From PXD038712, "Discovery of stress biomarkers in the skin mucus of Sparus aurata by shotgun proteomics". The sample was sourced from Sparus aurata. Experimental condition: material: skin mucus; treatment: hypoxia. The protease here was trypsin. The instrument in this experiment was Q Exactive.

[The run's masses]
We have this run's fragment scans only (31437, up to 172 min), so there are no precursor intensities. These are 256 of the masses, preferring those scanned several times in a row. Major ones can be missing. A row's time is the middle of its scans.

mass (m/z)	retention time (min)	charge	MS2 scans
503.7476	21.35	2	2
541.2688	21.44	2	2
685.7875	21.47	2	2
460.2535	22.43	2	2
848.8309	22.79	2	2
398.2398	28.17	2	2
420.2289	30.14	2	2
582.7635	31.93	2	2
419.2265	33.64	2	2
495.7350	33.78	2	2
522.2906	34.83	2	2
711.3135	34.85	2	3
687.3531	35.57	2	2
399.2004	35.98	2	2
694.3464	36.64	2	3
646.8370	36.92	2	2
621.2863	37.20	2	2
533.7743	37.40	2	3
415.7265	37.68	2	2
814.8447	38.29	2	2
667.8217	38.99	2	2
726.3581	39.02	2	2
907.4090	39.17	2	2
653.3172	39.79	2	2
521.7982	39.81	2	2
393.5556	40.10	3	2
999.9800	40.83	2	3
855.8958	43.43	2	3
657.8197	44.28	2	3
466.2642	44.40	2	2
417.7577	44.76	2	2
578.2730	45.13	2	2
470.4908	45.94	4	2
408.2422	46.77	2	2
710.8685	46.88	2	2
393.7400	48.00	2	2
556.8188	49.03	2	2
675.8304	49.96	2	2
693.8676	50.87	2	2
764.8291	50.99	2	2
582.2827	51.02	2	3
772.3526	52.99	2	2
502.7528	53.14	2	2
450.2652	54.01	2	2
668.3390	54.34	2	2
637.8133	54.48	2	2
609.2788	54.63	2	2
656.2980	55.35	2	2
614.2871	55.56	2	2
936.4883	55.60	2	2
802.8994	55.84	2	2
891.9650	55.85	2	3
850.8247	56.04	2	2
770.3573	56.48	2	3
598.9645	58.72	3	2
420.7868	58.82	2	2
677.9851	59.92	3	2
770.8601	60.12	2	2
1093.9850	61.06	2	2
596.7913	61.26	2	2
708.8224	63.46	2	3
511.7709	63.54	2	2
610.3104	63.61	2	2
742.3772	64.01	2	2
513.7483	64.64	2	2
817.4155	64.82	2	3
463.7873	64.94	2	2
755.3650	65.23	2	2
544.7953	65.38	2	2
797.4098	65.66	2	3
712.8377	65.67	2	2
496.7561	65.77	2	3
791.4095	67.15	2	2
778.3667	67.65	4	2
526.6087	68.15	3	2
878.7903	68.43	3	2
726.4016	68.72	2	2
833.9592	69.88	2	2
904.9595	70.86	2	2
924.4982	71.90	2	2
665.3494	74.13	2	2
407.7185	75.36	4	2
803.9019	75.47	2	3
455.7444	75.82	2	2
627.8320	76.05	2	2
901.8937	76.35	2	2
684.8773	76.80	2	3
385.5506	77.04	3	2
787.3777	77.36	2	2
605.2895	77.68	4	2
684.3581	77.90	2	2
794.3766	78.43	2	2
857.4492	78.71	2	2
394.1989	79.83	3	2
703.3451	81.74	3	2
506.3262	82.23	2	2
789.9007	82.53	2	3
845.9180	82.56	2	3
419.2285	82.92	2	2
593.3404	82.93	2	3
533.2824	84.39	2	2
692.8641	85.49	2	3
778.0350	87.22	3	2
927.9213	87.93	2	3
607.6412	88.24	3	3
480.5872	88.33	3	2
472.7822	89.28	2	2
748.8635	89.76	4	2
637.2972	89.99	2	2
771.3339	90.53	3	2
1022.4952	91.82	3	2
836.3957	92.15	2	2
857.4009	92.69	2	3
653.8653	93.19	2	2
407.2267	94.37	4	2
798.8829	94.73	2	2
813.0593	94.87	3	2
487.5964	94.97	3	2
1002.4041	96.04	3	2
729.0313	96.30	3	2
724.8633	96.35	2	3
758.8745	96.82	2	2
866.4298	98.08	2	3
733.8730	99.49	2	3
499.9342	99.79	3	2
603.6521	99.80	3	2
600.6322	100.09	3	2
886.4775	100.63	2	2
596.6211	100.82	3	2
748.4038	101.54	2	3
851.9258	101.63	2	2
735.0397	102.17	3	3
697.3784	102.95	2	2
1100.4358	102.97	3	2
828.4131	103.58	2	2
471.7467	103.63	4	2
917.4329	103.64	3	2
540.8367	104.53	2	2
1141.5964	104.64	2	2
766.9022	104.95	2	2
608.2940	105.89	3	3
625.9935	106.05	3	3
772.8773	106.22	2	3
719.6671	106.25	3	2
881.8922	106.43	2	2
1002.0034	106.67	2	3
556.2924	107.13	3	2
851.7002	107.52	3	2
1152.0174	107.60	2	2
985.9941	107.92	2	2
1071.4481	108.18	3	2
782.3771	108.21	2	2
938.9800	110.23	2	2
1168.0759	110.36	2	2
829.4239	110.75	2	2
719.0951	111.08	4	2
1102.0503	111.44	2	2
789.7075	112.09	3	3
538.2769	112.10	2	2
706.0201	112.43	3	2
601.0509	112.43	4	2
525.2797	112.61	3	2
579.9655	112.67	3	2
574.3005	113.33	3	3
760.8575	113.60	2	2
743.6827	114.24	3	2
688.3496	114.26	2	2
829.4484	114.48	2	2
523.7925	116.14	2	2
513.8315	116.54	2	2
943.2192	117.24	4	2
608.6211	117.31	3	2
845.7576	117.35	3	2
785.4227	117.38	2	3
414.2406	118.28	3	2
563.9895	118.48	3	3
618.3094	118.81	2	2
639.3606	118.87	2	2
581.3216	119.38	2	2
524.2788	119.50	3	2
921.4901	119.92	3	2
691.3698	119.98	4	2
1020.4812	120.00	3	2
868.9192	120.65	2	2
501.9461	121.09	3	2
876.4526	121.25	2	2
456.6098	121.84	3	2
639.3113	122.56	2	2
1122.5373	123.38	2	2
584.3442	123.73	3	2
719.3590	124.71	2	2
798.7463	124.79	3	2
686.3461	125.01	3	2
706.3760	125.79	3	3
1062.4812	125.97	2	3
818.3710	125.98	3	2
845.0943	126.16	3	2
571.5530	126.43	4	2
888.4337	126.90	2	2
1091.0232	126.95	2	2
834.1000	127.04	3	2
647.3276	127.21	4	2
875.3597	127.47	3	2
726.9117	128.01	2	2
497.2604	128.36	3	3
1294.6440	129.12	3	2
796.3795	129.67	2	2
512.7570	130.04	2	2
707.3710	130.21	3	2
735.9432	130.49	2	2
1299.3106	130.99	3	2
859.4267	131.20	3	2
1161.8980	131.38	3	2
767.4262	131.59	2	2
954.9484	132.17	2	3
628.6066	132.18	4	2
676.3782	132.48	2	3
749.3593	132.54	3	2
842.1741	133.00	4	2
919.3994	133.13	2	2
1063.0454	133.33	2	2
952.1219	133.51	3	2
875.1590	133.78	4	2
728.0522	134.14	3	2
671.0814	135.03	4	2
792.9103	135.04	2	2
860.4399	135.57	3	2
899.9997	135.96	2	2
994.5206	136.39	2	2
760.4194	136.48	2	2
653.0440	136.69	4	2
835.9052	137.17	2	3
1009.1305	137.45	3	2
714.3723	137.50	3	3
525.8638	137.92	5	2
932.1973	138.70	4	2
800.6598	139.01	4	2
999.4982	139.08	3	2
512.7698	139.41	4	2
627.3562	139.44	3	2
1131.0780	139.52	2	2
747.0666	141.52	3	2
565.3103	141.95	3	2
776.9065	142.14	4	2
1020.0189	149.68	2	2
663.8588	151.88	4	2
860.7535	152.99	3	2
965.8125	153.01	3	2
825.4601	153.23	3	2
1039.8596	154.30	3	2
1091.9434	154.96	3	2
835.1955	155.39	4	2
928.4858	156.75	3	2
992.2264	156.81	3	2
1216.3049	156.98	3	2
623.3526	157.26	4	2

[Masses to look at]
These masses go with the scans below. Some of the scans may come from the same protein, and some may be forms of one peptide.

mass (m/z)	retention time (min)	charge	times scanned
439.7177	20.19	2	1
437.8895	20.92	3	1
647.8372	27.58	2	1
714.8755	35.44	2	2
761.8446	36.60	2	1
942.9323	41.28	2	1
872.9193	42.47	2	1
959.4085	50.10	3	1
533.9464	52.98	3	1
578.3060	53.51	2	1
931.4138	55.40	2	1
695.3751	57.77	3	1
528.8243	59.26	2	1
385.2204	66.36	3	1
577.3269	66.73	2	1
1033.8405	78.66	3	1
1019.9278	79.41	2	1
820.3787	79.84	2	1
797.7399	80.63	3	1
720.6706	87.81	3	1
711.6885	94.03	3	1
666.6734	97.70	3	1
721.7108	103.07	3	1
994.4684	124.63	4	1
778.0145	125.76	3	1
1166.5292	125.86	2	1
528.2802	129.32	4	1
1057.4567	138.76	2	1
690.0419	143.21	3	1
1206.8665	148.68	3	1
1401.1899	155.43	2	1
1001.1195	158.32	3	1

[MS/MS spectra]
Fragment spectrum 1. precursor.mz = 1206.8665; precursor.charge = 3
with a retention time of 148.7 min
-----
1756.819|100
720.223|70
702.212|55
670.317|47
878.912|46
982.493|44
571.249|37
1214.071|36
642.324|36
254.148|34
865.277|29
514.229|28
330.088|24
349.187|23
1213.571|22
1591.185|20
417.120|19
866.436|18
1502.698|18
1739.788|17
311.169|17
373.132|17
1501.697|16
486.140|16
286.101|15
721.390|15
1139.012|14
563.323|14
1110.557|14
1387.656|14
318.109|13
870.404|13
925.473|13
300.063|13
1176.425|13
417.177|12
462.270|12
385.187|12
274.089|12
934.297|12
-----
Matches:
1. C(+39.99)WSSDTYNPVPGVMEGVPSANNYQGGFGTTLMAK (confidence 40%)
2. something unlisted (confidence 60%)
Peak assignments: 349.187 y3, 462.270 y4, 563.323 y5, 721.390 y7, 925.473 y9, 982.493 y10, 1110.557 y11, 1387.656 y13, 1501.697 y14, 1756.819 y17, 878.912 y17++, 1213.571 y24++, 330.088 b2, 417.120 b3, 720.223 b6, 1739.788 y17-NH3, 870.404 y17-NH3++, 486.140 b4-H2O, 702.212 b6-H2O, 865.277 b7-H2O, 1176.425 b10-NH3, 254.148 internal VPG, 311.169 internal NPV, 318.109 internal MEG, 385.187 internal PGVM, 417.177 internal GVME, 514.229 internal PGVME, 571.249 internal PGVMEG, 1214.071 y24++ isotope, 1502.698 y14 isotope

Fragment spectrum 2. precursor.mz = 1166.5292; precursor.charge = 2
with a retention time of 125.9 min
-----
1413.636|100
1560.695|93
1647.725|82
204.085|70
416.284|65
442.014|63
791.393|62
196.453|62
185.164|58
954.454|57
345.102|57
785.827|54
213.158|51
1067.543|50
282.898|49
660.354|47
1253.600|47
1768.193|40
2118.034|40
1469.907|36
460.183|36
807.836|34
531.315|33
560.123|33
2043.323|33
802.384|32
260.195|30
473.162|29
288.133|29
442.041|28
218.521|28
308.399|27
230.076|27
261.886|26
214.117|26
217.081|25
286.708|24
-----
Matches:
1. IVNDDQSFC(+57.02)ADIYMEDGVIK (confidence 99%)
Peak assignments: 260.195 y2, 416.284 y4, 531.315 y5, 660.354 y6, 791.393 y7, 954.454 y8, 1067.543 y9, 1253.600 y11, 1413.636 y12, 1560.695 y13, 1647.725 y14, 213.158 b2, 185.164 a2, 214.117 internal VN, 230.076 internal ND, 345.102 internal NDD, 460.183 internal C(+57.02)ADI, 473.162 internal NDDQ

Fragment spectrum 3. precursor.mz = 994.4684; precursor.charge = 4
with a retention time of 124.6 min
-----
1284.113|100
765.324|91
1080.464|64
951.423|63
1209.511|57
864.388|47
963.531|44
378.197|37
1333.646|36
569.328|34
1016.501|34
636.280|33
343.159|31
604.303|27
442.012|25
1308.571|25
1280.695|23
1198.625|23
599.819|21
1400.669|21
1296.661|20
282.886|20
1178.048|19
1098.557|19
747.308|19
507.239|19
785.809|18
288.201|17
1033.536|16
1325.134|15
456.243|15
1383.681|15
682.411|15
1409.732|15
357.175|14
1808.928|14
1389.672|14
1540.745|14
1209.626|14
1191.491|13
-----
Matches:
1. VNELLIKPEPLDSTEEKEEEEDVVEESVEEESGSK via the M+1 peak (confidence 85%)
2. something unlisted (confidence 15%)
Peak assignments: 378.197 y4, 507.239 y5, 636.280 y6, 765.324 y7, 864.388 y8, 951.423 y9, 1080.464 y10, 1209.511 y11, 1308.571 y12, 343.159 b3, 456.243 b4, 569.328 b5, 682.411 b6, 1284.113 b22++, 1333.646 b23++, 747.308 y7-H2O, 1191.491 y11-H2O, 1325.134 b23-NH3++, 357.175 internal NEL

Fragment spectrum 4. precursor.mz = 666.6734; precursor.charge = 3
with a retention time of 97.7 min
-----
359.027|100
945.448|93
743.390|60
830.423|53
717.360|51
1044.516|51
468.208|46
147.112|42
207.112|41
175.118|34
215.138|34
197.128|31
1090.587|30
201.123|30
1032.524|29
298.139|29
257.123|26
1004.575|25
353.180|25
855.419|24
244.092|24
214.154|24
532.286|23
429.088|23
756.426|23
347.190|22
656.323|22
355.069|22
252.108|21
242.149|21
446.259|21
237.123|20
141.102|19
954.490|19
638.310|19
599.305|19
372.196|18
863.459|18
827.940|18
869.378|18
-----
Matches:
1. ELQDIGAQVVDSPAEVAEK (confidence 99%)
Peak assignments: 147.112 y1, 347.190 y3, 446.259 y4, 743.390 y7, 372.196 y7++, 830.423 y8, 945.448 y9, 1044.516 y10, 599.305 b5, 656.323 b6, 855.419 b8, 954.490 b9, 353.180 b3-H2O, 468.208 b4-H2O, 638.310 b6-H2O, 215.138 a2, 214.154 internal LQ-CO, 242.149 internal LQ, 244.092 internal QD, 257.123 internal GAQ, 298.139 internal PAE

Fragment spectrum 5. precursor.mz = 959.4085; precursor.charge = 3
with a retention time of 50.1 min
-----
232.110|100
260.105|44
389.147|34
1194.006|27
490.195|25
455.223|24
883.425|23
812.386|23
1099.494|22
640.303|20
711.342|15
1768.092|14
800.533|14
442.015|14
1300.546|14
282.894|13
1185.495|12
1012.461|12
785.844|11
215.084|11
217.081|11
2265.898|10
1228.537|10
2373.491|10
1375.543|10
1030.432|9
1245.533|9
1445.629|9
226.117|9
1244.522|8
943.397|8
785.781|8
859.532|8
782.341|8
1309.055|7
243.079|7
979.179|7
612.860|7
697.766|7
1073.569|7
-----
Matches:
1. C(+57.02)VETPQSEKDEESEESEATAGQHGEL (confidence 90%)
Peak assignments: 455.223 y4, 640.303 y6, 711.342 y7, 812.386 y8, 883.425 y9, 1012.461 y10, 1099.494 y11, 1228.537 y12, 1194.006 y22++, 1244.522 y23++, 1309.055 y24++, 260.105 b2, 389.147 b3, 490.195 b4, 1185.495 y22-NH3++, 1300.546 y24-NH3++, 232.110 a2, 217.081 internal SE, 226.117 internal PQ

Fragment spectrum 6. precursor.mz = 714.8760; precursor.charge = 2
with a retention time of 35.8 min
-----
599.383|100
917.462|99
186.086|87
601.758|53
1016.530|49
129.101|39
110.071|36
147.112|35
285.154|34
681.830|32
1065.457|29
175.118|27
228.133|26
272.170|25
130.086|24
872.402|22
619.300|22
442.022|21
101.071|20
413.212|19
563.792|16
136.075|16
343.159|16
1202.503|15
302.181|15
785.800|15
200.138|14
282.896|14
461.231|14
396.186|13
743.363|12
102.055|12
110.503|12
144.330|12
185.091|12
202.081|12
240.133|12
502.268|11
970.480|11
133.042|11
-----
Matches:
1. ANVQVGLQTGQGEK (confidence 99%)
Peak assignments: 147.112 y1, 461.231 y4, 619.300 y6, 917.462 y9, 1016.530 y10, 186.086 b2, 285.154 b3, 413.212 b4, 129.101 y1-H2O, 130.086 y1-NH3, 563.792 y11-H2O++, 396.186 b4-NH3, 101.071 imm. Q, 102.055 imm. E

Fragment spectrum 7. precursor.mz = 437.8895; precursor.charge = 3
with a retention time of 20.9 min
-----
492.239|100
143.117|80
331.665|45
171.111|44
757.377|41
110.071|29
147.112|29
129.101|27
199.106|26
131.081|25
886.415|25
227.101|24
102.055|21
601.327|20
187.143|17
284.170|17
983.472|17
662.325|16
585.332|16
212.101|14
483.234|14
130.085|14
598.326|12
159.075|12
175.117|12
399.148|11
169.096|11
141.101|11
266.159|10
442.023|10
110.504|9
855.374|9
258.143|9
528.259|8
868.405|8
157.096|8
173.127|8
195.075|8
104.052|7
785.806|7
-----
Matches:
1. VASAPEGDSTLHK (confidence 99%)
Peak assignments: 147.112 y1, 284.170 y2, 585.332 y5, 757.377 y7, 886.415 y8, 983.472 y9, 492.239 y9++, 171.111 b2, 258.143 b3, 129.101 y1-H2O, 130.085 y1-NH3, 266.159 y2-H2O, 868.405 y8-H2O, 483.234 y9-H2O++, 143.117 a2, 131.081 internal AS-CO, 141.101 internal AP-CO, 159.075 internal AS, 169.096 internal AP, 199.106 internal PE-CO, 227.101 internal PE, 399.148 internal PEGD, 102.055 imm. E, 110.071 imm. H

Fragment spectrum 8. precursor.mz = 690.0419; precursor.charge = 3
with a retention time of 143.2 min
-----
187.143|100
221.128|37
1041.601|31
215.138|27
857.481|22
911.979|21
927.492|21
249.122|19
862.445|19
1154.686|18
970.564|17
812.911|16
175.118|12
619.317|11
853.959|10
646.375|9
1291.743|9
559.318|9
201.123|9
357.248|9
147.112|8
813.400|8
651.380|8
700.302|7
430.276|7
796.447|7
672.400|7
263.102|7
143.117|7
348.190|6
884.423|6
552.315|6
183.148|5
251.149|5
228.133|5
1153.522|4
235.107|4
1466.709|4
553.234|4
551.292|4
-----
Matches:
1. TLFDAASAHLALGQLELAAR (confidence 99%)
Peak assignments: 175.118 y1, 430.276 y4, 559.318 y5, 672.400 y6, 857.481 y8, 970.564 y9, 1041.601 y10, 1154.686 y11, 1291.743 y12, 646.375 y12++, 796.447 y16++, 853.959 y17++, 927.492 y18++, 215.138 b2, 911.979 b18++, 187.143 a2, 235.107 internal FD-CO, 251.149 internal HL, 263.102 internal FD

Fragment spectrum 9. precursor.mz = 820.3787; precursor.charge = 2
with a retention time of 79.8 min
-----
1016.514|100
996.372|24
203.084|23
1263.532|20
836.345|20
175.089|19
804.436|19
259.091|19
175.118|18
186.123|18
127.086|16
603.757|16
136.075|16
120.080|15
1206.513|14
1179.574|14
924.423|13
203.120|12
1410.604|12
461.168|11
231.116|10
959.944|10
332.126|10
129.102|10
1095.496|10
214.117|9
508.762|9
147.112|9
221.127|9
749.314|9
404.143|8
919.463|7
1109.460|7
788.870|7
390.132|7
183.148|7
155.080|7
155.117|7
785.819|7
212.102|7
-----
Matches:
1. AMEEYPDSC(+57.02)AVLVR (confidence 99%)
Peak assignments: 175.118 y1, 804.436 y7, 919.463 y8, 1016.514 y9, 508.762 y9++, 1179.574 y10, 203.084 b2, 332.126 b3, 461.168 b4, 175.089 a2, 259.091 internal EE, 390.132 internal MEE, 136.075 imm. Y

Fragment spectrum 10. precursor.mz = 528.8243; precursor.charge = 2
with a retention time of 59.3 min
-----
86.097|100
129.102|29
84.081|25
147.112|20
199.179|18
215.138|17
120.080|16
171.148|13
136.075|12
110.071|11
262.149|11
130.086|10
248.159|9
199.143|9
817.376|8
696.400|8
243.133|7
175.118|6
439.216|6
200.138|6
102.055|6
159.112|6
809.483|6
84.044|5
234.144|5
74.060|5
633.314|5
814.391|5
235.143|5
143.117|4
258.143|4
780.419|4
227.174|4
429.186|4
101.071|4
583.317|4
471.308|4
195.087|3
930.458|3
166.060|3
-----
Matches:
1. DRLPTILTK (confidence 99%)
Peak assignments: 147.112 y1, 248.159 y2, 471.308 y8++, 583.317 b5, 696.400 b6, 809.483 b7, 129.102 y1-H2O, 130.086 y1-NH3, 74.060 imm. T, 84.081 imm. K-NH3, 86.097 imm. L/I

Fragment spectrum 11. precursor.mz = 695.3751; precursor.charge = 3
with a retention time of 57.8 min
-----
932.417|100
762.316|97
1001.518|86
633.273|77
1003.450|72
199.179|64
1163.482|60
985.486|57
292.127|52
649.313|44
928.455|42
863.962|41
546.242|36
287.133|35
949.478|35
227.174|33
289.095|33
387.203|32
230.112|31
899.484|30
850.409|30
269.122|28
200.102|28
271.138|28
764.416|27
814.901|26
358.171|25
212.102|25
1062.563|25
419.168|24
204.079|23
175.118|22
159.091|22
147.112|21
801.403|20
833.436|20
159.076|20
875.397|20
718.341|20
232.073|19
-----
Matches:
1. ASQAAQAVLDKPAAIGSDAATK (confidence 90%)
Peak assignments: 147.112 y1, 649.313 y7, 833.436 y9, 1001.518 y11, 764.416 y16++, 863.962 y18++, 899.484 y19++, 159.076 b2, 287.133 b3, 358.171 b4, 269.122 b3-H2O, 271.138 internal QAA

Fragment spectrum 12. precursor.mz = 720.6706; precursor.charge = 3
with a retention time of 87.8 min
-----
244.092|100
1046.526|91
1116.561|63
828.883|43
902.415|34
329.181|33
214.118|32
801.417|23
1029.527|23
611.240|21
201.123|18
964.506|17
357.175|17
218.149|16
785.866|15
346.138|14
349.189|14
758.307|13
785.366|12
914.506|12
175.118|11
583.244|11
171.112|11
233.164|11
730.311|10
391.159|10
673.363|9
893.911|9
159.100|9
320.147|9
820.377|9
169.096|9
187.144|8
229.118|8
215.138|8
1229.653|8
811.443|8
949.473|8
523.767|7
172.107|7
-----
Matches:
1. AGDLFSAEDAHPTGTGGGGIMAK (confidence 90%)
Peak assignments: 218.149 y2, 349.189 y3, 949.473 y11, 1046.526 y12, 523.767 y12++, 785.366 y17++, 828.883 y18++, 902.415 y19++, 244.092 b3, 357.175 b4, 201.123 y2-NH3, 820.377 y18-NH3++, 893.911 y19-NH3++, 329.181 a4, 171.112 internal GI, 229.118 internal DL, 785.866 y17++ isotope

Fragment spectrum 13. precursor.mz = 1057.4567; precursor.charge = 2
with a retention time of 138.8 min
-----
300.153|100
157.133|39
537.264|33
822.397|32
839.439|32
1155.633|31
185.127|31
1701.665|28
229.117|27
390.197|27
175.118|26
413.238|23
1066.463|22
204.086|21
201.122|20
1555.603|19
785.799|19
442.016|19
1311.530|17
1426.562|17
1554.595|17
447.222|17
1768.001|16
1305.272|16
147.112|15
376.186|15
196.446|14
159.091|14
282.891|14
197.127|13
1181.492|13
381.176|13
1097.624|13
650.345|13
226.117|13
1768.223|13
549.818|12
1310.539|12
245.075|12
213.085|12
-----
Matches:
1. AIDLFEDEDEDGDIFNEK (confidence 99%)
Peak assignments: 147.112 y1, 390.197 y3, 537.264 y4, 650.345 y5, 822.397 y7, 1066.463 y9, 1181.492 y10, 1310.539 y11, 1554.595 y13, 1701.665 y14, 185.127 b2, 300.153 b3, 413.238 b4, 157.133 a2, 201.122 internal ID-CO, 229.117 internal ID, 245.075 internal ED, 376.186 internal DLF, 1555.603 y13 isotope

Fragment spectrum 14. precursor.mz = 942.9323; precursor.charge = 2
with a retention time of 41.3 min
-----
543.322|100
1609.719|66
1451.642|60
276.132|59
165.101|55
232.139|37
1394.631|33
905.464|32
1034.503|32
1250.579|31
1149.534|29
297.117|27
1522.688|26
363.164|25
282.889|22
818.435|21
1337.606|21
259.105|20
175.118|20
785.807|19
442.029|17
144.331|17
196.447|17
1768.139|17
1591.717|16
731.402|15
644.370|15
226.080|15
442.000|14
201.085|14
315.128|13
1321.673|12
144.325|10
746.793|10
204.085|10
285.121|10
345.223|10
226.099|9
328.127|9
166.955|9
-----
Matches:
1. FQSAGGSTDESSSTPTIGR (confidence 99%)
Peak assignments: 175.118 y1, 232.139 y2, 345.223 y3, 543.322 y5, 644.370 y6, 731.402 y7, 818.435 y8, 905.464 y9, 1034.503 y10, 1149.534 y11, 1250.579 y12, 1337.606 y13, 1394.631 y14, 1451.642 y15, 1522.688 y16, 1609.719 y17, 276.132 b2, 363.164 b3, 1591.717 y17-H2O, 259.105 b2-NH3

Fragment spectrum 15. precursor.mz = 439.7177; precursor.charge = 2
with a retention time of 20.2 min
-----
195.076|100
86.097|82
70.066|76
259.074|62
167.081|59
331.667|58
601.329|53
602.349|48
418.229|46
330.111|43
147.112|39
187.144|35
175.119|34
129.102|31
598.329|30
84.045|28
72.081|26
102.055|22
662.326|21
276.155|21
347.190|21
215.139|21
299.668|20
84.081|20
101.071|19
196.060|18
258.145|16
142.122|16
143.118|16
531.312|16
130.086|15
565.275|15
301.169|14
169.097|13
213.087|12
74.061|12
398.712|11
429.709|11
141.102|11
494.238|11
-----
Matches:
1. EM(+15.99)ALAAEK (confidence 99%)
Peak assignments: 147.112 y1, 276.155 y2, 347.190 y3, 418.229 y4, 531.312 y5, 602.349 y6, 129.102 y1-H2O, 130.086 y1-NH3, 258.145 y2-H2O, 213.087 b2-CH4SO, 259.074 b2-H2O, 330.111 b3-H2O, 102.055 a1, 84.045 imm. E-H2O, 84.081 imm. K-NH3, 86.097 imm. L/I

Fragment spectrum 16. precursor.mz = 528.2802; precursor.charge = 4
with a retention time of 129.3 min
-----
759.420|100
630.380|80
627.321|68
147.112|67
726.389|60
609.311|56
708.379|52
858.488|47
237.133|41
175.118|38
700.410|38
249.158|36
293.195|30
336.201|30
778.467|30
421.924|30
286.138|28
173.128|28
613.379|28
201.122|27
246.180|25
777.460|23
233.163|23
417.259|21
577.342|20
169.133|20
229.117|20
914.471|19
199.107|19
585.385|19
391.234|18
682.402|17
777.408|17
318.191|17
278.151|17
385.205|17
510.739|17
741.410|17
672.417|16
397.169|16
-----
Matches:
1. LFRPVSPEGNVHTLGDLMK (confidence 90%)
Peak assignments: 147.112 y1, 278.151 y2, 391.234 y3, 777.408 y7, 914.471 y8, 417.259 b3, 613.379 b5, 700.410 b6, 682.402 b6-H2O, 233.163 a2, 585.385 a5, 672.417 a6, 286.138 internal LGD
Further peaks fit a co-eluting peptide: HVVFGSVVEGLDVVK/3 at m/z 528.63, with 237.133 b2, 246.180 y2, 336.201 b3, 627.321 b6, 630.380 y6, 726.389 b7, 759.420 y7, 858.488 y8

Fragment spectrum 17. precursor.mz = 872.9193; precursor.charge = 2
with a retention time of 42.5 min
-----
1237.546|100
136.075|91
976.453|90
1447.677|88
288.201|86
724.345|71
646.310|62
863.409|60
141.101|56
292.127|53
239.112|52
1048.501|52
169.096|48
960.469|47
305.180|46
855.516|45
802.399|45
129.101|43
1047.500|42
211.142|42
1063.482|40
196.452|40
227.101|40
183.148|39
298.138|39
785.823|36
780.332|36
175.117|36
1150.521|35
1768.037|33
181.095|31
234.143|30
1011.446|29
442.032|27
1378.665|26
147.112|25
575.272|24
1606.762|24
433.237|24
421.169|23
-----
Matches:
1. APEPLSSSPVSESNESK (confidence 99%)
Peak assignments: 147.112 y1, 234.143 y2, 780.332 y7, 976.453 y9, 1063.482 y10, 1150.521 y11, 1237.546 y12, 1447.677 y14, 724.345 y14++, 169.096 b2, 298.138 b3, 129.101 y1-H2O, 141.101 a2
Further peaks fit a co-eluting peptide: YQEM(+15.99)QSSAGVAGDDLR/2 at m/z 871.89, with 175.117 y1, 288.201 y2, 292.127 b2, 421.169 b3, 575.272 y5, 646.310 y6, 802.399 y8, 960.469 y10, 1047.500 y11

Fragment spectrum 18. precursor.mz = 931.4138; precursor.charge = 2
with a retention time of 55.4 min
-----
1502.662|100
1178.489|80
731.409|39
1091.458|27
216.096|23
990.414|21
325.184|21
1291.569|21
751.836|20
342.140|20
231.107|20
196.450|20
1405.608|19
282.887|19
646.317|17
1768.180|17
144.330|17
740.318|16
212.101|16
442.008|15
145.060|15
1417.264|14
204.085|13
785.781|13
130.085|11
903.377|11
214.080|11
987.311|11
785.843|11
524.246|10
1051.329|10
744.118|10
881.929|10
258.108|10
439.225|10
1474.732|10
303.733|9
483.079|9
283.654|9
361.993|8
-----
Matches:
1. GSSQPNLSTSYSEEYGR (confidence 99%)
Peak assignments: 524.246 y4, 740.318 y6, 903.377 y7, 990.414 y8, 1091.458 y9, 1178.489 y10, 1291.569 y11, 1405.608 y12, 1502.662 y13, 751.836 y13++, 145.060 b2, 214.080 b3-H2O, 342.140 b4-H2O, 212.101 internal PN, 216.096 internal SQ, 325.184 internal PNL

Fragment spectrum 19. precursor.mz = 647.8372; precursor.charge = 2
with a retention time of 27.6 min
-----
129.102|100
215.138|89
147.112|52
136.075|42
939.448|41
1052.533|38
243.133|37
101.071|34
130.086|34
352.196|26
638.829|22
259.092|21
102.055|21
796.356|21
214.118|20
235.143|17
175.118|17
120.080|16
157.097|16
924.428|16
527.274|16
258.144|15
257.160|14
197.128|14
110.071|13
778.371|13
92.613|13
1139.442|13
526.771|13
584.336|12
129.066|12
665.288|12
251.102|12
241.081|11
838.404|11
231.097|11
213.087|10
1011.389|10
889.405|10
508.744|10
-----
Matches:
1. EIITDREYQK (confidence 90%)
Peak assignments: 147.112 y1, 838.404 y6, 939.448 y7, 1052.533 y8, 526.771 y8++, 243.133 b2, 129.102 y1-H2O, 130.086 y1-NH3, 257.160 y2-H2O, 258.144 y2-NH3, 102.055 a1, 215.138 a2, 638.829 parent-H2O++, 101.071 imm. Q, 136.075 imm. Y, 527.274 y8++ isotope

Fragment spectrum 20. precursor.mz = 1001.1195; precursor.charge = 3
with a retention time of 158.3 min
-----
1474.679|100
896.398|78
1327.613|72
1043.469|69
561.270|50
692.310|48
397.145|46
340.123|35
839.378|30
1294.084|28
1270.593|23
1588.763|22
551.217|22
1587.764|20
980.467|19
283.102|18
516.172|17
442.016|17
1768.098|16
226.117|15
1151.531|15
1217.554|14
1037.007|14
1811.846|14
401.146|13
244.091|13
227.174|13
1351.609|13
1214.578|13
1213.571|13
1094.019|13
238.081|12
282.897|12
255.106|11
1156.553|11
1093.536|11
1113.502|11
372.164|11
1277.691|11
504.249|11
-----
Matches:
1. EGGGGGPGMDDIFSHIFGGGLFGFMGGQGSR (confidence 99%)
Peak assignments: 504.249 y5, 561.270 y6, 692.310 y7, 839.378 y8, 896.398 y9, 1043.469 y10, 1156.553 y11, 1213.571 y12, 1270.593 y13, 1327.613 y14, 1474.679 y15, 1587.764 y16, 1811.846 y18, 1094.019 y21++, 1151.531 y22++, 1294.084 y25++, 244.091 b3, 283.102 b4-H2O, 340.123 b5-H2O, 397.145 b6-H2O, 551.217 b8-H2O, 372.164 internal FSH, 401.146 internal PGMD, 516.172 internal PGMDD, 1214.578 y12 isotope, 1588.763 y16 isotope

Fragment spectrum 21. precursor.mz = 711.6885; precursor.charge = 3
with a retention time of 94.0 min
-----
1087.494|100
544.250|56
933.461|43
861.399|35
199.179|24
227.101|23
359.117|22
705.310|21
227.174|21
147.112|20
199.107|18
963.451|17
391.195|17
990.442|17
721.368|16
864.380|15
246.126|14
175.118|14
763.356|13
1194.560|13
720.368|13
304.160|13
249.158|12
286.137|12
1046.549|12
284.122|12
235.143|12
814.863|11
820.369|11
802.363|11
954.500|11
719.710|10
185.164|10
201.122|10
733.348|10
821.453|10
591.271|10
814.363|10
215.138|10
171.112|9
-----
Matches:
1. AVGKDDFSLIPEGVNGTEER (confidence 99%)
Peak assignments: 175.118 y1, 304.160 y2, 591.271 y5, 705.310 y6, 861.399 y8, 990.442 y9, 1087.494 y10, 544.250 y10++, 171.112 b2, 733.348 b7, 933.461 b9, 1046.549 b10, 802.363 b8-H2O, 199.107 internal PE-CO, 199.179 internal LI-CO, 201.122 internal SL, 227.101 internal PE, 227.174 internal LI, 284.122 internal PEG, 286.137 internal EGV

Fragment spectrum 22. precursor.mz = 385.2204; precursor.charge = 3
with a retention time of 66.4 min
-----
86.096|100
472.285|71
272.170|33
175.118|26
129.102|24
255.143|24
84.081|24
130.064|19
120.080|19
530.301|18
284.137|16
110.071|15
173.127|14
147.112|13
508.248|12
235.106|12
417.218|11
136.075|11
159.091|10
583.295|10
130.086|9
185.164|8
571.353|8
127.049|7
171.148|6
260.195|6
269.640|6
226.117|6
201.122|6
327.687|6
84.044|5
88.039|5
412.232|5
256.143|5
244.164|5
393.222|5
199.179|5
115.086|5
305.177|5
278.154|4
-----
Matches:
1. GNKPWVSLPR (confidence 90%)
Peak assignments: 175.118 y1, 272.170 y2, 472.285 y4, 571.353 y5, 583.295 b5, 255.143 y2-NH3, 173.127 internal SL-CO, 201.122 internal SL, 256.143 internal PW-CO, 284.137 internal PW, 412.232 internal KPW, 84.081 imm. K-NH3, 86.096 imm. L/I, 159.091 imm. W

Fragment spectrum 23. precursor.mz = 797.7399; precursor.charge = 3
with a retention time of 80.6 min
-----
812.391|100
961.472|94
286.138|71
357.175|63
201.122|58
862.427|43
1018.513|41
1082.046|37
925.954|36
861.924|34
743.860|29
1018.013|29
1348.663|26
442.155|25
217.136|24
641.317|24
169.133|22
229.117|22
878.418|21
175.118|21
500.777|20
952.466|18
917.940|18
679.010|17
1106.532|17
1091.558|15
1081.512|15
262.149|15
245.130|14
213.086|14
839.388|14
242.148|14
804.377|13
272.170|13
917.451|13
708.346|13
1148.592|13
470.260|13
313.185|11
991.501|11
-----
Matches:
1. DLGAIAQVHAENGDIVAEEQRR (confidence 99%)
Peak assignments: 175.118 y1, 500.777 y8++, 708.346 y12++, 743.860 y13++, 812.391 y14++, 861.924 y15++, 925.954 y16++, 961.472 y17++, 1018.013 y18++, 1082.046 y20++, 229.117 b2, 286.138 b3, 357.175 b4, 470.260 b5, 952.466 y17-H2O++, 201.122 a2, 242.148 internal LGA, 313.185 internal IAQ, 862.427 y15++ isotope, 1018.513 y18++ isotope

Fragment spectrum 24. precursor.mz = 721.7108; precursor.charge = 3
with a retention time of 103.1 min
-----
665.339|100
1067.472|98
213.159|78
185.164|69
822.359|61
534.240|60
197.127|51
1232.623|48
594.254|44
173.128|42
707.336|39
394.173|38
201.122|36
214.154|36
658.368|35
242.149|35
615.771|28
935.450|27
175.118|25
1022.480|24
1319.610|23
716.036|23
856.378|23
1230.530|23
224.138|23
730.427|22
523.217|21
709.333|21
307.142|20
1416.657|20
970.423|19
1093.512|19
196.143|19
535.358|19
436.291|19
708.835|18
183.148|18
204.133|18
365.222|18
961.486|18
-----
Matches:
1. QLVIVHGPPEASLDLAESC(+57.02)K (confidence 99%)
Peak assignments: 307.142 y2, 394.173 y3, 523.217 y4, 594.254 y5, 707.336 y6, 822.359 y7, 935.450 y8, 1022.480 y9, 1093.512 y10, 1319.610 y12, 1416.657 y13, 708.835 y13++, 961.486 y18++, 242.149 b2, 224.138 b2-H2O, 436.291 b4-H2O, 535.358 b5-H2O, 730.427 b7-NH3, 365.222 b7-H2O++, 214.154 a2, 716.036 parent-NH3+++, 173.128 internal SL-CO, 185.164 internal LV-CO, 201.122 internal SL, 213.159 internal LV, 709.333 y13++ isotope

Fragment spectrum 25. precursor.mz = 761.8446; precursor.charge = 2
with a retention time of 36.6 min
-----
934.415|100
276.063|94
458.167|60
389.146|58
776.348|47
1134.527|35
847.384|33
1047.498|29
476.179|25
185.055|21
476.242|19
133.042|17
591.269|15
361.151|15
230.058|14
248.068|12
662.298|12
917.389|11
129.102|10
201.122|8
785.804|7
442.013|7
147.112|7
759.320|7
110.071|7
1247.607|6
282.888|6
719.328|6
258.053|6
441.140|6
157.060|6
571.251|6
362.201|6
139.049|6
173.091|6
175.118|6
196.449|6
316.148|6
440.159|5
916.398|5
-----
Matches:
1. C(+57.02)DLSISAGQDNSQK (confidence 99%)
Peak assignments: 147.112 y1, 362.201 y3, 476.242 y4, 591.269 y5, 719.328 y6, 776.348 y7, 847.384 y8, 934.415 y9, 1047.498 y10, 1134.527 y11, 1247.607 y12, 276.063 b2, 389.146 b3, 476.179 b4, 129.102 y1-H2O, 759.320 y7-NH3, 916.398 y9-H2O, 917.389 y9-NH3, 258.053 b2-H2O, 458.167 b4-H2O, 571.251 b5-H2O, 133.042 a1, 248.068 a2, 361.151 a3, 201.122 internal LS, 316.148 internal DLS

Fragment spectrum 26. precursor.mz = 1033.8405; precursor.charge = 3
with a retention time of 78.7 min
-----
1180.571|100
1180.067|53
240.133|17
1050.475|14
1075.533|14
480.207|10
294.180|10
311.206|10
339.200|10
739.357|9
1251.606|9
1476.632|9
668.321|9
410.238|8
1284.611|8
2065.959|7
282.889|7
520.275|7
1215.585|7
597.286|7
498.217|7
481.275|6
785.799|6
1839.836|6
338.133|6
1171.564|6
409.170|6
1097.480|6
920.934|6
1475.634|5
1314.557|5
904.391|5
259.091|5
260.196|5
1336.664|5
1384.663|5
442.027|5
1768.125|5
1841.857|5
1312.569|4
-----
Matches: no confident match

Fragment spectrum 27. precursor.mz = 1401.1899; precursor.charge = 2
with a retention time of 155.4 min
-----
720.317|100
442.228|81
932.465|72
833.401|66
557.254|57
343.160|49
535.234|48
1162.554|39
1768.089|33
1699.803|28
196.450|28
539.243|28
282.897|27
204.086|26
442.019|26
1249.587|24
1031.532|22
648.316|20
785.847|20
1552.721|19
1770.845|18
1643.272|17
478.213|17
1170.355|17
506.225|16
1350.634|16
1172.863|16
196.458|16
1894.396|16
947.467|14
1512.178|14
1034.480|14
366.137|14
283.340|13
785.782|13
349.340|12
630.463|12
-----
Matches:
1. (+42.01)-TAQVDYLVVAFTTTSGASGELLGSDEK (confidence 99%)
Peak assignments: 478.213 y4, 535.234 y5, 648.316 y6, 947.467 y9, 1162.554 y12, 1249.587 y13, 1350.634 y14, 1552.721 y16, 1699.803 y17, 1770.845 y18, 343.160 b3, 442.228 b4, 557.254 b5, 720.317 b6, 833.401 b7, 932.465 b8, 1031.532 b9, 539.243 b5-H2O, 506.225 internal QVDY

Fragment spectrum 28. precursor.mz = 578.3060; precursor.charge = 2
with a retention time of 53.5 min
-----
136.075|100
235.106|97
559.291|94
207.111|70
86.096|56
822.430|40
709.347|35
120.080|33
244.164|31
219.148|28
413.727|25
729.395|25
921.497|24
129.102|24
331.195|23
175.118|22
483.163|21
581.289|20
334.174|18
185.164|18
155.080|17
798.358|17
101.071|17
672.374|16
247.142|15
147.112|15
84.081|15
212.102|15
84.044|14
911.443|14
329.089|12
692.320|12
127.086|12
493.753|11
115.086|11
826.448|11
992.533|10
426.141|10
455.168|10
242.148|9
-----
Matches:
1. YAVIQSYSPK (confidence 99%)
Peak assignments: 147.112 y1, 244.164 y2, 331.195 y3, 581.289 y5, 709.347 y6, 822.430 y7, 921.497 y8, 992.533 y9, 235.106 b2, 334.174 b3, 129.102 y1-H2O, 692.320 y6-NH3, 207.111 a2, 242.148 internal IQ, 84.044 imm. Q-NH3, 84.081 imm. K-NH3, 86.096 imm. L/I, 101.071 imm. Q, 136.075 imm. Y

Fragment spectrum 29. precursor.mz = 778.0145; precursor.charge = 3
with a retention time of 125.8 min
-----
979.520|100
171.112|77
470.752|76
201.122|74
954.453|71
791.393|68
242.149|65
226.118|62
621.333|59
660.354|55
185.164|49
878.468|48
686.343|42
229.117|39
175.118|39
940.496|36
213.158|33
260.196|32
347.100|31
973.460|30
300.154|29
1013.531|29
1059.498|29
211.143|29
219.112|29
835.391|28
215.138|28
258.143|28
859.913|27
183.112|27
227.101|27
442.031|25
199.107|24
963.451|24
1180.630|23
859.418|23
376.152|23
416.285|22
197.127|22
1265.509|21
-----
Same neutral mass as scan 2, at another charge and at about the same time. The peaks in common include that scan's b2, y2, y4, y6, y7 and y8.
Matches:
1. IVNDDQSFC(+57.02)ADIYMEDGVIK (confidence 90%)
Peak assignments: 260.196 y2, 416.285 y4, 660.354 y6, 791.393 y7, 954.453 y8, 213.158 b2, 1265.509 b11, 185.164 a2, 300.154 internal ADI, 347.100 internal C(+57.02)AD

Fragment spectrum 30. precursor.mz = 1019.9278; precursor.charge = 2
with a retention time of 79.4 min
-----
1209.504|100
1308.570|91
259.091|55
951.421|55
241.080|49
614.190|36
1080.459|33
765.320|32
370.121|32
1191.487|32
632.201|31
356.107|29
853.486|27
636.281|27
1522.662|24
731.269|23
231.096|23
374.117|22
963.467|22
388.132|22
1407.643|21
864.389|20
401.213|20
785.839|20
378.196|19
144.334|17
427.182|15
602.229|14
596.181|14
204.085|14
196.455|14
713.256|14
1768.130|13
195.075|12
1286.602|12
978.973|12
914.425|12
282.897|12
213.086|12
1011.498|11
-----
Matches:
1. EEEEDVVEESVEEESGSK (confidence 99%)
Peak assignments: 378.196 y4, 636.281 y6, 765.320 y7, 864.389 y8, 951.421 y9, 1080.459 y10, 1209.504 y11, 1308.570 y12, 1407.643 y13, 1522.662 y14, 259.091 b2, 388.132 b3, 632.201 b5, 731.269 b6, 1191.487 y11-H2O, 241.080 b2-H2O, 370.121 b3-H2O, 614.190 b5-H2O, 713.256 b6-H2O, 231.096 a2, 356.107 internal EED-H2O, 374.117 internal EED

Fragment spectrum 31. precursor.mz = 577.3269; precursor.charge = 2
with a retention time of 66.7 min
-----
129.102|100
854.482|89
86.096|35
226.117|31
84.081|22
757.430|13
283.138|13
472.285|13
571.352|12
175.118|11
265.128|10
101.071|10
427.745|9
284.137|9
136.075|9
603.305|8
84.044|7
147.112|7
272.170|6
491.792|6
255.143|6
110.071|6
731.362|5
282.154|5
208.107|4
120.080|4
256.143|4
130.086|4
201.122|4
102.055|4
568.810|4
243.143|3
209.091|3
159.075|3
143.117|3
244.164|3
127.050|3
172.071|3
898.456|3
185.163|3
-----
The same neutral mass as scan 22, in a different charge state and at about the same time. Shared peaks include scan 22's y1, y2, y4 and y5.
Matches:
1. GNKPWVSLPR (confidence 99%)
Peak assignments: 175.118 y1, 272.170 y2, 472.285 y4, 571.352 y5, 757.430 y6, 854.482 y7, 427.745 y7++, 491.792 y8++, 172.071 b2, 255.143 y2-NH3, 282.154 b3-H2O, 283.138 b3-NH3, 568.810 parent-NH3++, 201.122 internal SL, 243.143 internal NK, 256.143 internal PW-CO, 284.137 internal PW, 84.081 imm. K-NH3, 86.096 imm. L/I

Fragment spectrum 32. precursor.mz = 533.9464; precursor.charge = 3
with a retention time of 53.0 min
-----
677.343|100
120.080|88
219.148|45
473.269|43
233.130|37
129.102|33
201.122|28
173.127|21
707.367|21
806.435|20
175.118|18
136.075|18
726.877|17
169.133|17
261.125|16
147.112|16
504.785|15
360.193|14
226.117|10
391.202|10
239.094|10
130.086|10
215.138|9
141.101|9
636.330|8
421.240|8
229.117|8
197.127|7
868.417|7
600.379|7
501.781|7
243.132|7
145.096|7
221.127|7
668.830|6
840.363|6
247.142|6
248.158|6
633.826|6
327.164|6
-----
Matches:
1. FVSEEHRDLALQR (confidence 99%)
Peak assignments: 175.118 y1, 600.379 y5, 504.785 y8++, 633.826 y10++, 677.343 y11++, 726.877 y12++, 247.142 b2, 668.830 y11-NH3++, 219.148 a2, 201.122 internal DL-CO, 229.117 internal DL, 120.080 imm. F

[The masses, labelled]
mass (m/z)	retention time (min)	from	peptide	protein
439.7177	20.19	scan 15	EM(+15.99)ALAAEK	hibadha
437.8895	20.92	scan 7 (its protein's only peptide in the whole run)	VASAPEGDSTLHK	TOM1L2 (rests on one peptide)
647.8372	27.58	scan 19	EIITDREYQK	Uncharacterized LOC115587419 (A0A671W5H9)
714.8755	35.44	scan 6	ANVQVGLQTGQGEK	ARMT1
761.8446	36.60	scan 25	C(+57.02)DLSISAGQDNSQK	ARMT1
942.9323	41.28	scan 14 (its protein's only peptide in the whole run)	FQSAGGSTDESSSTPTIGR	fyb1b (rests on one peptide)
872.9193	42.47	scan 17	APEPLSSSPVSESNESK	washc2c
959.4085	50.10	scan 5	C(+57.02)VETPQSEKDEESEESEATAGQHGEL	CRELD2
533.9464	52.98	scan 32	FVSEEHRDLALQR	ESRP1
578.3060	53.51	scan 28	YAVIQSYSPK	ARMT1
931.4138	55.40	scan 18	GSSQPNLSTSYSEEYGR	EPN2
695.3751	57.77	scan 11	ASQAAQAVLDKPAAIGSDAATK	ACADVL
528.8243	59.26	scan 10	DRLPTILTK	ARMT1
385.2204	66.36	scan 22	GNKPWVSLPR	RPS4Y2
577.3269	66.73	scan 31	GNKPWVSLPR	RPS4Y2
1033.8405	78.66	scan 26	unknown	-
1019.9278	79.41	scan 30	EEEEDVVEESVEEESGSK	ESRP1
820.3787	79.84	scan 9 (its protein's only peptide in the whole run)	AMEEYPDSC(+57.02)AVLVR	APIP (rests on one peptide)
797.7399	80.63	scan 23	DLGAIAQVHAENGDIVAEEQRR	DPYSL2
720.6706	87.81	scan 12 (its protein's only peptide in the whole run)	AGDLFSAEDAHPTGTGGGGIMAK	RABAC1 (rests on one peptide)
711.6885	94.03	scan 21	AVGKDDFSLIPEGVNGTEER	DPYSL2
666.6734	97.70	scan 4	ELQDIGAQVVDSPAEVAEK	hibadha
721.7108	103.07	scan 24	QLVIVHGPPEASLDLAESC(+57.02)K	CPSF2
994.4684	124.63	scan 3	VNELLIKPEPLDSTEEKEEEEDVVEESVEEESGSK via the M+1 peak	ESRP1
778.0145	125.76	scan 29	IVNDDQSFC(+57.02)ADIYMEDGVIK	DPYSL2
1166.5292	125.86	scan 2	IVNDDQSFC(+57.02)ADIYMEDGVIK	DPYSL2
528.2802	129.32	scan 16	LFRPVSPEGNVHTLGDLMK	ATG5
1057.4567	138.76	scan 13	AIDLFEDEDEDGDIFNEK	washc2c
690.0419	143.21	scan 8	TLFDAASAHLALGQLELAAR	NADPH oxidase activator 1 (A0A671WS66)
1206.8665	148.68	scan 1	C(+39.99)WSSDTYNPVPGVMEGVPSANNYQGGFGTTLMAK (only a guess)	hibadha, if the peptide is right
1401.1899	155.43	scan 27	(+42.01)-TAQVDYLVVAFTTTSGASGELLGSDEK	ESRP1
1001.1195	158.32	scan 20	EGGGGGPGMDDIFSHIFGGGLFGFMGGQGSR	DNAJA2

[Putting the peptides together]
- Scans 2, 21, 23 and 29: 3 peptides of Dihydropyrimidinase like 2b (DPYSL2, A0A671Z2J7). These scans cover residues 109-128, 275-296 and 427-446 of its 658 residues.
- Scans 3, 27, 30 and 32: 4 peptides of Epithelial splicing regulatory protein 1 (ESRP1, A0A671UHN3). These scans cover residues 2-28, 48-82 and 299-311 of its 743 residues.
- Scans 4 and 15: 2 peptides of 3-hydroxyisobutyrate dehydrogenase (hibadha, A0A671Y5D6). These scans cover residues 70-88 and 135-142 of its 329 residues. Scan 1 may belong here too.
- Scans 6, 10, 25 and 28: 4 peptides of Sugar phosphate phosphatase (ARMT1, A0A671VN35). These scans cover residues 30-38, 200-213, 413-426 and 440-449 of its 452 residues.
- Scans 13 and 17: 2 peptides of WASH complex subunit 2-like (washc2c, A0A671YUX0). These scans cover residues 1803-1820 and 2119-2135 of its 2753 residues.